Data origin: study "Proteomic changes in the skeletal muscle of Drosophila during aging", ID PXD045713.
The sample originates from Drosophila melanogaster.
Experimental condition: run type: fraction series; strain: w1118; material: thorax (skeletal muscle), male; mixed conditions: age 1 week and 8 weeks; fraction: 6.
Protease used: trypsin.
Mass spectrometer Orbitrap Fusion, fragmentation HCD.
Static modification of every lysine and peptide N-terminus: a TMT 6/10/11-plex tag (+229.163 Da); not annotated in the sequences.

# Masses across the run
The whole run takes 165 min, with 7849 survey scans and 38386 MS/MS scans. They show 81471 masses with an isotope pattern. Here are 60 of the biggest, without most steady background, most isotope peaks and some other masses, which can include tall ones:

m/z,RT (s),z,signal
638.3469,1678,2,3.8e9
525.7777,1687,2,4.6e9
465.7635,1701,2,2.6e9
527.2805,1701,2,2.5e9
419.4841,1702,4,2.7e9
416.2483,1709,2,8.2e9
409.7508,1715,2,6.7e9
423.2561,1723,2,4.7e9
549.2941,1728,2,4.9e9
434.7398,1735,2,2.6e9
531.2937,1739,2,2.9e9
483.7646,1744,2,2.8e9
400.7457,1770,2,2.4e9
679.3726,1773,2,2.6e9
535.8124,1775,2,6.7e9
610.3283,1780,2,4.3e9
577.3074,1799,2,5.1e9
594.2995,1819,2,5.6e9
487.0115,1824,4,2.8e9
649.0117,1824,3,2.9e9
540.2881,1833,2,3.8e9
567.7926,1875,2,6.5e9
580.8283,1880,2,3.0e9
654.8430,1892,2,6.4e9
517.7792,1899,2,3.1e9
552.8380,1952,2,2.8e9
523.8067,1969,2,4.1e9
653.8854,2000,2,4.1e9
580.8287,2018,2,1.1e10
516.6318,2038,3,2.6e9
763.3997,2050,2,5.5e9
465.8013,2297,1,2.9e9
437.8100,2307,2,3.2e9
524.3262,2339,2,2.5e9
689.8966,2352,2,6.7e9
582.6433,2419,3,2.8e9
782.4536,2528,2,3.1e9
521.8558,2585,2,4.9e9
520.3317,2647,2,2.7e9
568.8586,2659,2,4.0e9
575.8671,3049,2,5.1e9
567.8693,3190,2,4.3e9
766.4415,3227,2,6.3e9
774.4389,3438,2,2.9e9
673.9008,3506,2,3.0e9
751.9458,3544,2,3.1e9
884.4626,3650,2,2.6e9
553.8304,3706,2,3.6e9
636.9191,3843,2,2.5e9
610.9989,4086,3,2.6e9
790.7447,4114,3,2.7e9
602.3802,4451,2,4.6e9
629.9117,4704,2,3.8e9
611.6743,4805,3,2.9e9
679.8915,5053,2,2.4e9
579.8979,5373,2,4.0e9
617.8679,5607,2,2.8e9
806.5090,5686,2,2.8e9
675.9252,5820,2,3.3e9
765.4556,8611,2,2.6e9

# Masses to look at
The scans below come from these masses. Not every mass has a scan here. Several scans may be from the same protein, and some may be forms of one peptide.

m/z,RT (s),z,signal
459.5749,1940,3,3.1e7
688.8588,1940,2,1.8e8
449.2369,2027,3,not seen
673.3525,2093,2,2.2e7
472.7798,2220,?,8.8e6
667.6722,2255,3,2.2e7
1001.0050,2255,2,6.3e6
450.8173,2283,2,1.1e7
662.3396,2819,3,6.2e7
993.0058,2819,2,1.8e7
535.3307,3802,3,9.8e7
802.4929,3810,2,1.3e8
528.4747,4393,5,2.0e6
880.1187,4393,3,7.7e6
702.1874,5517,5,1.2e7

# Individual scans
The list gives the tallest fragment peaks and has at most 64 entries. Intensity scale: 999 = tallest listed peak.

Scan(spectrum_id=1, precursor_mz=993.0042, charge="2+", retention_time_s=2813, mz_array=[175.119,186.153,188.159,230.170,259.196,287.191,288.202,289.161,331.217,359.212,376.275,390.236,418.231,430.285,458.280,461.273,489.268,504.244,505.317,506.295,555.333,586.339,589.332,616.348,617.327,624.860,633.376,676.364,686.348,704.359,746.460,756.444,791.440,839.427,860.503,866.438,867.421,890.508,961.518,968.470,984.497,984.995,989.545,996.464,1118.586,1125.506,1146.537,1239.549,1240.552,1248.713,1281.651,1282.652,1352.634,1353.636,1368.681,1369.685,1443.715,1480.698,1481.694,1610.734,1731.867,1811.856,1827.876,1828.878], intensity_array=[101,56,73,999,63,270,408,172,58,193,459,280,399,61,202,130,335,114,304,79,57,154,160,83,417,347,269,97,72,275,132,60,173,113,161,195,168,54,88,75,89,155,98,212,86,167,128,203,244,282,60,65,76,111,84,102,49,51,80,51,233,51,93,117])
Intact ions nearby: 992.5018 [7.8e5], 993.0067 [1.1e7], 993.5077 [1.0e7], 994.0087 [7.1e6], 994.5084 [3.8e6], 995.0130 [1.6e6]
Labelled peaks:
ion	m/z
tag ion	230.170
a1	259.196
b1	287.191
y1	376.275
a2	390.236
b2	418.231
a3	461.273
b3	489.268
y2	505.317
a4	589.332
y3-NH3	616.348
b4	617.327
y3	633.376
a5	676.364
b5-H2O	686.348
b5	704.359
y4	746.460
a6	839.427
y5	860.503
b6	867.421
a7	968.470
prec-NH3++	984.497
prec-NH3++ M+1	984.995
y6	989.545
b7	996.464
y7	1118.586
b8	1125.506
b9	1239.549
b9 M+1	1240.552
y8	1281.651
y8 M+1	1282.652
b10	1352.634
b10 M+1	1353.636
y9	1368.681
y9 M+1	1369.685
b11	1480.698
b11 M+1	1481.694
Best match: GMAQSYEENLQEK - 99%

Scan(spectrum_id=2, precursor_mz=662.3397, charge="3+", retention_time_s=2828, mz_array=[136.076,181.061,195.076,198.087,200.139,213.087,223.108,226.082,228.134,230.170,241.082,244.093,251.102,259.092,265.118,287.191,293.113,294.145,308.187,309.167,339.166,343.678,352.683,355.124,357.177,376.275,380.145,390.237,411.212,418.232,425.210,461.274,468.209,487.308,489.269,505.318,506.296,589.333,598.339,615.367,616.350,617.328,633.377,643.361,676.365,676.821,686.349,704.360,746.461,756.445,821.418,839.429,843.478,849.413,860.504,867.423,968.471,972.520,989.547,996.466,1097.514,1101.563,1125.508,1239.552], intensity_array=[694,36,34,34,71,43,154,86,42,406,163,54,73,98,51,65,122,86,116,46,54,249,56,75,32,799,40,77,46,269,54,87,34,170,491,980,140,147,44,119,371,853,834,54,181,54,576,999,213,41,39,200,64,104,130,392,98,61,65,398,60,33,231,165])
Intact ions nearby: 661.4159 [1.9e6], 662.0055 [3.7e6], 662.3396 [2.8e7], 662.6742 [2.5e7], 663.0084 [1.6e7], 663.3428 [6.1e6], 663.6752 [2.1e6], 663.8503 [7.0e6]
Same neutral mass as scan 1, in a different charge state and at about the same time. The peaks in common include that scan's b8, b9, y1, y2, y3, y4, y5 and y6.
Labelled peaks:
ion	m/z
immonium Y	136.076
int(NL-CO)	200.139
int(SY-CO)	223.108
int(EN-H2O)	226.082
int(NL)	228.134
tag ion	230.170
int(EE-H2O)	241.082
int(EN)	244.093
int(SY)	251.102
int(EE)	259.092
int(YE-CO)	265.118
b1	287.191
int(YE)	293.113
y3-H2O++	308.187
int(ENL-H2O)	339.166
int(ENL)	357.177
y1	376.275
int(SYE)	380.145
a2	390.237
b2	418.232
a3	461.274
y2-H2O	487.308
b3	489.269
y2	505.318
a4	589.333
y3-H2O	615.367
y3-NH3	616.350
b4	617.328
y3	633.377
a5	676.365
b5-H2O	686.349
b5	704.360
y4	746.461
a6	839.429
y5-NH3	843.478
b6-H2O	849.413
y5	860.504
b6	867.423
a7	968.471
y6-NH3	972.520
y6	989.547
b7	996.466
a8	1097.514
y7-NH3	1101.563
b8	1125.508
b9	1239.552
Best match: GMAQSYEENLQEK - 99%

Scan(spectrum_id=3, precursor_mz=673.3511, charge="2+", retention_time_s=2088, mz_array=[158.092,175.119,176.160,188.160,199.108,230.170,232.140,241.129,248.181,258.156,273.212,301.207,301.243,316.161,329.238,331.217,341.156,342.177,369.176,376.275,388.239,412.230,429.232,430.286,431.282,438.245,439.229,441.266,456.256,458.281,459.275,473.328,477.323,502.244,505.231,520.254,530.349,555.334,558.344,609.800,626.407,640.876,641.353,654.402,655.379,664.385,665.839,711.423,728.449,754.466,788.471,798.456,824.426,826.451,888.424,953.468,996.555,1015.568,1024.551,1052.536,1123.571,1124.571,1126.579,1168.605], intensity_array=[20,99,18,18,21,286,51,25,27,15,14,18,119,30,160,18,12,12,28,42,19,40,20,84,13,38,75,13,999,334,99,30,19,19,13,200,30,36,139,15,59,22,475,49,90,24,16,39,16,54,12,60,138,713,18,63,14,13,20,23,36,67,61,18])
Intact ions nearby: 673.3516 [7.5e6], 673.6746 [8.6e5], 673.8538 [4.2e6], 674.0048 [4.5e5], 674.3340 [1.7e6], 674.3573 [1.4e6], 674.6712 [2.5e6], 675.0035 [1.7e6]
Labelled peaks:
ion	m/z
y1-NH3	158.092
y1	175.119
tag ion	230.170
y2-CH4SO	258.156
a1	301.243
b1	329.238
int(PVGD)	369.176
a2	430.286
y4-CH4SO	456.256
b2	458.281
y4-H2O	502.244
y4	520.254
b3	555.334
a4	626.407
prec-CH4SO++	641.353
b4	654.402
b5	711.423
a6	798.456
y8-CH4SO	824.426
b6	826.451
y8	888.424
y9-CH4SO	953.468
a8	996.555
b8	1024.551
Best match: VEPVGDPTM[+15.9949]R - 99%

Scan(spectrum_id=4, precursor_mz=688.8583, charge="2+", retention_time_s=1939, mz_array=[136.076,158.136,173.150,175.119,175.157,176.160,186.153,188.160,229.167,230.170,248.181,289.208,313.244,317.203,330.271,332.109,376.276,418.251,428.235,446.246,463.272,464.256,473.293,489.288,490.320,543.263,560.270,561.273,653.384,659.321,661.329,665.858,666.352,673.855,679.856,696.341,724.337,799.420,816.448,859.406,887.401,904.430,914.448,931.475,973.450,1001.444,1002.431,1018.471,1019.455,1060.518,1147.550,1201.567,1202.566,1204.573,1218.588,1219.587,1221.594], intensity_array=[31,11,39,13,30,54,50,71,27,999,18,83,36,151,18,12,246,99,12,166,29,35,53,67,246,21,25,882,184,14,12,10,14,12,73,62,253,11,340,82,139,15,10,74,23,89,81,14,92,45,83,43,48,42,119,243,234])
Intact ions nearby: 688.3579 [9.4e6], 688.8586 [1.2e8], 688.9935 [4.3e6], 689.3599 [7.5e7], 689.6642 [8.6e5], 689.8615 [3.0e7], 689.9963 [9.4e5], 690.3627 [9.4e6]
Labelled peaks:
ion	m/z
immonium Y	136.076
tag ion	230.170
a1	289.208
b1	317.203
y1	376.276
a2	418.251
b2-H2O	428.235
b2	446.246
y2-NH3	473.293
y2	490.320
b3-H2O	543.263
b3	561.273
y3	653.384
prec-H2O++	679.856
a4	696.341
b4	724.337
y4-NH3	799.420
y4	816.448
a5	859.406
b5	887.401
y5-NH3	914.448
y5	931.475
a6	973.450
b6	1001.444
y6	1060.518
Best match: SEDYYNK - 99%

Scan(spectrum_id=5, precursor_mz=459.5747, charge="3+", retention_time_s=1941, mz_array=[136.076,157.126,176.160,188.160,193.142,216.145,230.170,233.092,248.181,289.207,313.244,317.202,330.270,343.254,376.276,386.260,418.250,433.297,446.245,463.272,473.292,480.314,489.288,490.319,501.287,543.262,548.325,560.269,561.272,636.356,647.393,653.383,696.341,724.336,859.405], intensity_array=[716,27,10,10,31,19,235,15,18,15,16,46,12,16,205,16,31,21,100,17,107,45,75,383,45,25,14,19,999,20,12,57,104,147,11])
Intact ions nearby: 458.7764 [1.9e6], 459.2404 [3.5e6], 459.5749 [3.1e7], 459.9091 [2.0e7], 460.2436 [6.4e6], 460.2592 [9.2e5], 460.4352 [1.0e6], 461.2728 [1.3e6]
The same neutral mass as scan 4, in a different charge state and at about the same time. The peaks in common include scan 4's b1, b2, b3, b4, y1, y2 and y3.
Labelled peaks:
ion	m/z
immonium Y	136.076
tag ion	230.170
a1	289.207
b1	317.202
y1	376.276
a2	418.250
b2	446.245
y2-NH3	473.292
y2	490.319
b3-H2O	543.262
b3	561.272
y3-NH3	636.356
y3	653.383
a4	696.341
b4	724.336
Best match: SEDYYNK - 99%

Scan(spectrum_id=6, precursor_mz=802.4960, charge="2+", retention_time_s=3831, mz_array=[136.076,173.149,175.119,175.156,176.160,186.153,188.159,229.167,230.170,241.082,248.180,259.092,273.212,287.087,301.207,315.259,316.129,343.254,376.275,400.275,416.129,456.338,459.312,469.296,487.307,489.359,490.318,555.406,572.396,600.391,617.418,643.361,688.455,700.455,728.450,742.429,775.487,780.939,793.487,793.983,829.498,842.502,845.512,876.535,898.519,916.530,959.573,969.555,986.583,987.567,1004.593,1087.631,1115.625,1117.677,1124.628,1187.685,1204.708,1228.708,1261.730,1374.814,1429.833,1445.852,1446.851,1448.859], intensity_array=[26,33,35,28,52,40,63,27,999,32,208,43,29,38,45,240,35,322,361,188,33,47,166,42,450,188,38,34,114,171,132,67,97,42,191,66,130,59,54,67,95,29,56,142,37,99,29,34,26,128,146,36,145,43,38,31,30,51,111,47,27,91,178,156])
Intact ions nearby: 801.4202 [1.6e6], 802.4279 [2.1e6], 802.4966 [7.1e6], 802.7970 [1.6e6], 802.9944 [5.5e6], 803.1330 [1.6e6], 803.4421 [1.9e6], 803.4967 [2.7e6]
Labelled peaks:
ion	m/z
tag ion	230.170
a1	315.259
b1	343.254
y1	376.275
b2	400.275
a3	459.312
b3-H2O	469.296
b3	487.307
y2	489.359
a4	572.396
b4	600.391
y3	617.418
y4	688.455
a5	700.455
b5	728.450
y5	775.487
prec-H2O++	793.487
prec-NH3++	793.983
b6	829.498
y6	876.535
b7-H2O	898.519
b7	916.530
a8	959.573
b8-H2O	969.555
y7-H2O	986.583
b8	987.567
y7	1004.593
a9	1087.631
b9	1115.625
y8	1117.677
y9-NH3	1187.685
y9	1204.708
b10	1228.708
y10	1261.730
Best match: LGSIQTSAQLK - 99%

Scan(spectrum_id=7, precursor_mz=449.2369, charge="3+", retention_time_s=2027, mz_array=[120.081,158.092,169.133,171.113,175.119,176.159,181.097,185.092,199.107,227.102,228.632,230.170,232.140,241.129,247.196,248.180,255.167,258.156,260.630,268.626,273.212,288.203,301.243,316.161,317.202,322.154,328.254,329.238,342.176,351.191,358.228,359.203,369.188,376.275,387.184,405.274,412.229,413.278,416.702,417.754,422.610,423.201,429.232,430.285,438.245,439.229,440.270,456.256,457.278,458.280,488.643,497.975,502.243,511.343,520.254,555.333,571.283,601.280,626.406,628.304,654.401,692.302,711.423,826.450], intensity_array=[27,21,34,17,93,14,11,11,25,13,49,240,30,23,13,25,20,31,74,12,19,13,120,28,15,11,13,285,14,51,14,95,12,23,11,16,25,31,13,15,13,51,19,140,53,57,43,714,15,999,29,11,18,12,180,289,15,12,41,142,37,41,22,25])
Same neutral mass as scan 3, at another charge. Shared peaks include scan 3's b1, b2, b3, b4, b5, b6, y1 and y4.
Labelled peaks:
ion	m/z
y1-NH3	158.092
int(PT-CO)	171.113
y1	175.119
int(PT-H2O)	181.097
int(PT)	199.107
int(EP)	227.102
y4-CH4SO++	228.632
tag ion	230.170
y2-CH4SO	258.156
y4++	260.630
a1	301.243
y2	322.154
b1	329.238
y3-CH4SO	359.203
y7-H2O++	387.184
y3	423.201
a2	430.285
b2-H2O	440.270
y4-CH4SO	456.256
b2	458.280
y4-H2O	502.243
y4	520.254
b3	555.333
y5-CH4SO	571.283
a4	626.406
y6-CH4SO	628.304
b4	654.401
y6	692.302
b5	711.423
b6	826.450
Best match: VEPVGDPTM[+15.9949]R - 99%

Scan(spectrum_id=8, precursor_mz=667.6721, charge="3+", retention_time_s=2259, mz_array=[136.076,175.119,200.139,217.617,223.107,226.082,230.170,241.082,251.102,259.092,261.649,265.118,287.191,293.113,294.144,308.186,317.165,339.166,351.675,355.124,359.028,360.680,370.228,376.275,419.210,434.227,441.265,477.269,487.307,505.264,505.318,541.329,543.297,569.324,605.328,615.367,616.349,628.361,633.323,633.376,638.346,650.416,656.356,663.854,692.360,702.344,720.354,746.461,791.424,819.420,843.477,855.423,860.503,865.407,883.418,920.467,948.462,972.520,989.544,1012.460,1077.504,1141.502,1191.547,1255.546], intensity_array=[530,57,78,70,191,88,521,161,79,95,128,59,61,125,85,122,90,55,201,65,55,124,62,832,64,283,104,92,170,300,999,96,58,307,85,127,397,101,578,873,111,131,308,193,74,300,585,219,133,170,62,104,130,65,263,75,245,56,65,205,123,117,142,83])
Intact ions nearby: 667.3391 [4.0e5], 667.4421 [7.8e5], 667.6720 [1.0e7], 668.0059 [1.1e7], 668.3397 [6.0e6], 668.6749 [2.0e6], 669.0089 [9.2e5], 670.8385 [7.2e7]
Against scan 2, the neutral mass is about 16.00 Da heavier. Shared peaks include that scan's b1, y1, y2, y3, y4, y5 and y6. Moved by the same mass: scan 2's b2 to 434.227, b3 to 505.264, b4 to 633.323, b5 to 720.354, b6 to 883.418.
Labelled peaks:
ion	m/z
immonium Y	136.076
int(SY-CO)	223.107
tag ion	230.170
int(EE-H2O)	241.082
int(SY)	251.102
int(EE)	259.092
int(YE-CO)	265.118
b1	287.191
int(YE)	293.113
y3-H2O++	308.186
b2-CH4SO	370.228
y1	376.275
b2	434.227
b3-CH4SO	441.265
a3	477.269
y2-H2O	487.307
b3	505.264
y2	505.318
b4-CH4SO	569.324
a4	605.328
y3-H2O	615.367
y3-NH3	616.349
b4	633.323
y3	633.376
b5-CH4SO	656.356
a5	692.360
b5-H2O	702.344
b5	720.354
y4	746.461
b6-CH4SO	819.420
y5-NH3	843.477
a6	855.423
y5	860.503
b6-H2O	865.407
b6	883.418
b7-CH4SO	948.462
y6-NH3	972.520
y6	989.544
b7	1012.460
b8-CH4SO	1077.504
b8	1141.502
b9-CH4SO	1191.547
b9	1255.546
Best match: GM[+15.9949]AQSYEENLQEK - 99%

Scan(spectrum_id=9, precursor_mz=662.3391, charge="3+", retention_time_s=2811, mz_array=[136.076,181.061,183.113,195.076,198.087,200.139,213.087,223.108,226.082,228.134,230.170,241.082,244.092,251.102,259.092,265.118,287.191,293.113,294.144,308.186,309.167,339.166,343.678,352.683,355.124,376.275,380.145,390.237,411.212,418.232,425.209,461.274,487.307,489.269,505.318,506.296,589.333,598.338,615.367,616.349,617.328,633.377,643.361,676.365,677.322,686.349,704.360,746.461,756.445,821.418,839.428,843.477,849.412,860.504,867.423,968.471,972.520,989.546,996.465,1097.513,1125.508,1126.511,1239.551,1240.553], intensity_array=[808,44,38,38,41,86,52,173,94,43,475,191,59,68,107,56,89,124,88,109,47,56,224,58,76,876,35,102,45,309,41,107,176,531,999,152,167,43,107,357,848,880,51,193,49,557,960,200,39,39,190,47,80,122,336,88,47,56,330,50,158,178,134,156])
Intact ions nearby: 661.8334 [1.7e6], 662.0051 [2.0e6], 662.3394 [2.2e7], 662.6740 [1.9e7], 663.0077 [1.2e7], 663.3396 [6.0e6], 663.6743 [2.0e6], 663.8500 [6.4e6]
The same neutral mass as scan 1, at another charge and at about the same time. Shared peaks include that scan's b8, b9, y1, y2, y3, y4, y5 and y6.
Labelled peaks:
ion	m/z
immonium Y	136.076
int(NL-CO)	200.139
int(SY-CO)	223.108
int(EN-H2O)	226.082
int(NL)	228.134
tag ion	230.170
int(EE-H2O)	241.082
int(EN)	244.092
int(SY)	251.102
int(EE)	259.092
int(YE-CO)	265.118
b1	287.191
int(YE)	293.113
y3-H2O++	308.186
y1	376.275
int(SYE)	380.145
a2	390.237
b2	418.232
a3	461.274
y2-H2O	487.307
b3	489.269
y2	505.318
a4	589.333
y3-H2O	615.367
y3-NH3	616.349
b4	617.328
y3	633.377
a5	676.365
b5-H2O	686.349
b5	704.360
y4	746.461
a6	839.428
y5-NH3	843.477
b6-H2O	849.412
y5	860.504
b6	867.423
a7	968.471
y6-NH3	972.520
y6	989.546
b7	996.465
a8	1097.513
b8	1125.508
b8 M+1	1126.511
b9	1239.551
b9 M+1	1240.553
Best match: GMAQSYEENLQEK - 99%

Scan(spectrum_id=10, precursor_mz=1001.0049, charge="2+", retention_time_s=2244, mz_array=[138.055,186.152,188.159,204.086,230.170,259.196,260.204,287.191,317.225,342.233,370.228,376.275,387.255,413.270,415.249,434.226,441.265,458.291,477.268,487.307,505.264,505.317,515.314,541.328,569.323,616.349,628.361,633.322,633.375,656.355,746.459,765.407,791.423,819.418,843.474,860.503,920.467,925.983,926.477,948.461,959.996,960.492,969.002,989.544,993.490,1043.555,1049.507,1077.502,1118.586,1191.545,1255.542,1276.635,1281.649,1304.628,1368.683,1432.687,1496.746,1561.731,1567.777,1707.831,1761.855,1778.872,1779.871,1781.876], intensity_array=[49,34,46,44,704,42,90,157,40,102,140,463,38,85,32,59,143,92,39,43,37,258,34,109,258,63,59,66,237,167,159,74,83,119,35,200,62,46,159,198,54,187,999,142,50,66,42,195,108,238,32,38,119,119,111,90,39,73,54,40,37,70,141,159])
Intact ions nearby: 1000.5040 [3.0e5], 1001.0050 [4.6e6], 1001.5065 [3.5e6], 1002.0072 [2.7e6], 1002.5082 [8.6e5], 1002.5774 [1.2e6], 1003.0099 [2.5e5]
Same neutral mass as scan 8, at another charge and at about the same time. Shared peaks include that scan's b4, b9, y1, y2, y3, y4, y5 and y6.
Labelled peaks:
ion	m/z
tag ion	230.170
a1	259.196
b1	287.191
b2-CH4SO	370.228
y1	376.275
b2	434.226
b3-CH4SO	441.265
a3	477.268
y2-H2O	487.307
b3	505.264
y2	505.317
b4-CH4SO	569.323
y3-NH3	616.349
b4	633.322
y3	633.375
b5-CH4SO	656.355
y4	746.459
b6-CH4SO	819.418
y5-NH3	843.474
y5	860.503
b7-CH4SO	948.461
prec-CH4SO++	969.002
y6	989.544
b8-CH4SO	1077.502
y7	1118.586
b9-CH4SO	1191.545
b9	1255.542
y8	1281.649
b10-CH4SO	1304.628
y9	1368.683
b11-CH4SO	1432.687
y10	1496.746
b12-CH4SO	1561.731
y11	1567.777
Best match: GM[+15.9949]AQSYEENLQEK - 99%

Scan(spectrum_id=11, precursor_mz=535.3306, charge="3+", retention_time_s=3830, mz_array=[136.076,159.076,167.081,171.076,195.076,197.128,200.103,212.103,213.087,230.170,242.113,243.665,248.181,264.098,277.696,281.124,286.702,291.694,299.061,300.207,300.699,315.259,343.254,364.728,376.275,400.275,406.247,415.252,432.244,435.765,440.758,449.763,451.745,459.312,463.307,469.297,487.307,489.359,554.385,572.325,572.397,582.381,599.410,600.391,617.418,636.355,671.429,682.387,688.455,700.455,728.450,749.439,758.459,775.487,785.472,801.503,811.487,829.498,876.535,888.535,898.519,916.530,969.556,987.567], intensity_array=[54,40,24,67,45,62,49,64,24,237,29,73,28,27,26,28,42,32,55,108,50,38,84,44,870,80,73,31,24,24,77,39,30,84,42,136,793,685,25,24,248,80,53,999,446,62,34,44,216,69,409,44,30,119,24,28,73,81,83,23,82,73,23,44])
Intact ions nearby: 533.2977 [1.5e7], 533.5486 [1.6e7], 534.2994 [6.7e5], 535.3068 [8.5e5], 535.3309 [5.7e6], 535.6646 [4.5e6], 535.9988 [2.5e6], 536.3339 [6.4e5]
The same neutral mass as scan 6, at another charge and at about the same time. The peaks in common include scan 6's b7, b8, y1, y2, y3, y4, y5 and y6.
Labelled peaks:
ion	m/z
int(SA)	159.076
int(AQ)	200.103
tag ion	230.170
y3-NH3++	300.699
a1	315.259
b1	343.254
y1	376.275
b2	400.275
a3	459.312
b3-H2O	469.297
b3	487.307
y2	489.359
a4	572.397
b4-H2O	582.381
y3-H2O	599.410
b4	600.391
y3	617.418
y4-NH3	671.429
y4	688.455
a5	700.455
b5	728.450
y5-NH3	758.459
y5	775.487
a6	801.503
b6-H2O	811.487
b6	829.498
y6	876.535
a7	888.535
b7-H2O	898.519
b7	916.530
b8-H2O	969.556
b8	987.567
Best match: LGSIQTSAQLK - 99%

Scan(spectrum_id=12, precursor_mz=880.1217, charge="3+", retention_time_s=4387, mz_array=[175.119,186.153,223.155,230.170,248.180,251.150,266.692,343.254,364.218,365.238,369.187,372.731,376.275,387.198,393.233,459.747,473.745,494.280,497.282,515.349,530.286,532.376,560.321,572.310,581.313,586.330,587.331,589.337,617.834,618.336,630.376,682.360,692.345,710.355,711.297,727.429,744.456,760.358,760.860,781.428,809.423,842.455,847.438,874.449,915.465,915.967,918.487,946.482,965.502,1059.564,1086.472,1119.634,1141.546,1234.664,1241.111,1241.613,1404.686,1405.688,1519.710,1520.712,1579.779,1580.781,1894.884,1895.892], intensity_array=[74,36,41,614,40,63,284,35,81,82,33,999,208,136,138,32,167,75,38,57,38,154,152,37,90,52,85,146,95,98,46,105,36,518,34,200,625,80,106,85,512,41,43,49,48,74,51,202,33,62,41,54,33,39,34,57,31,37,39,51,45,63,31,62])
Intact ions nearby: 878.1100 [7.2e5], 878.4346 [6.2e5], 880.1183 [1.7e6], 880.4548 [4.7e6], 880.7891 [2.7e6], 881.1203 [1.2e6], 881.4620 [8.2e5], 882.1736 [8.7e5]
Labelled peaks:
ion	m/z
int(HL-CO)	223.155
tag ion	230.170
int(HL)	251.150
y2++	266.692
y4-NH3++	364.218
a1	365.238
int(PDR)	369.187
y4++	372.731
y1	376.275
b1	393.233
b6++	473.745
b2	494.280
y2-NH3	515.349
b7++	530.286
y2	532.376
y7++	560.321
b3	581.313
y8++	617.834
y8++ M+1	618.336
y3-NH3	630.376
a4	682.360
b4-H2O	692.345
b4	710.355
y4-NH3	727.429
y4	744.456
b11++	760.358
b11++ M+1	760.860
a5	781.428
b5	809.423
y5-NH3	842.455
prec-NH3+++	874.449
y13++	915.465
y13++ M+1	915.967
a6	918.487
b6	946.482
b7	1059.564
y7	1119.634
y8	1234.664
b10	1404.686
b10 M+1	1405.688
b11	1519.710
b11 M+1	1520.712
y11	1579.779
y11 M+1	1580.781
b14	1894.884
b14 M+1	1895.892
Best match: YTSEVHLTEDDLFDPDRK - 99%

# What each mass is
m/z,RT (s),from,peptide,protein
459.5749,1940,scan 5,SEDYYNK,sls
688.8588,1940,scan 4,SEDYYNK,sls
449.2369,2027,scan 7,VEPVGDPTM[+15.9949]R,sls
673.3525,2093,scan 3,VEPVGDPTM[+15.9949]R,sls
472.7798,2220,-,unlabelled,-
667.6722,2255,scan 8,GM[+15.9949]AQSYEENLQEK,sls
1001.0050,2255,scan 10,GM[+15.9949]AQSYEENLQEK,sls
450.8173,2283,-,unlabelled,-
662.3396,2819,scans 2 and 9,GMAQSYEENLQEK,sls
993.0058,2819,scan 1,GMAQSYEENLQEK,sls
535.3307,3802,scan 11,LGSIQTSAQLK,sls
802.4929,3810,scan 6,LGSIQTSAQLK,sls
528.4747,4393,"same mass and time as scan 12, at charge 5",YTSEVHLTEDDLFDPDRK,sls
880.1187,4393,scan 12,YTSEVHLTEDDLFDPDRK,sls
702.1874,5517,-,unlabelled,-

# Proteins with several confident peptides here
- Scans 1, 2, 3, 4, 5, 6, 7, 8, 9, 10, 11 and 12: 5 peptides of Titin (sls, Q9I7U4). These scans cover residues 3700-3709, 3934-3951, 4261-4267, 4304-4316 and 4682-4692 of its 18141 residues.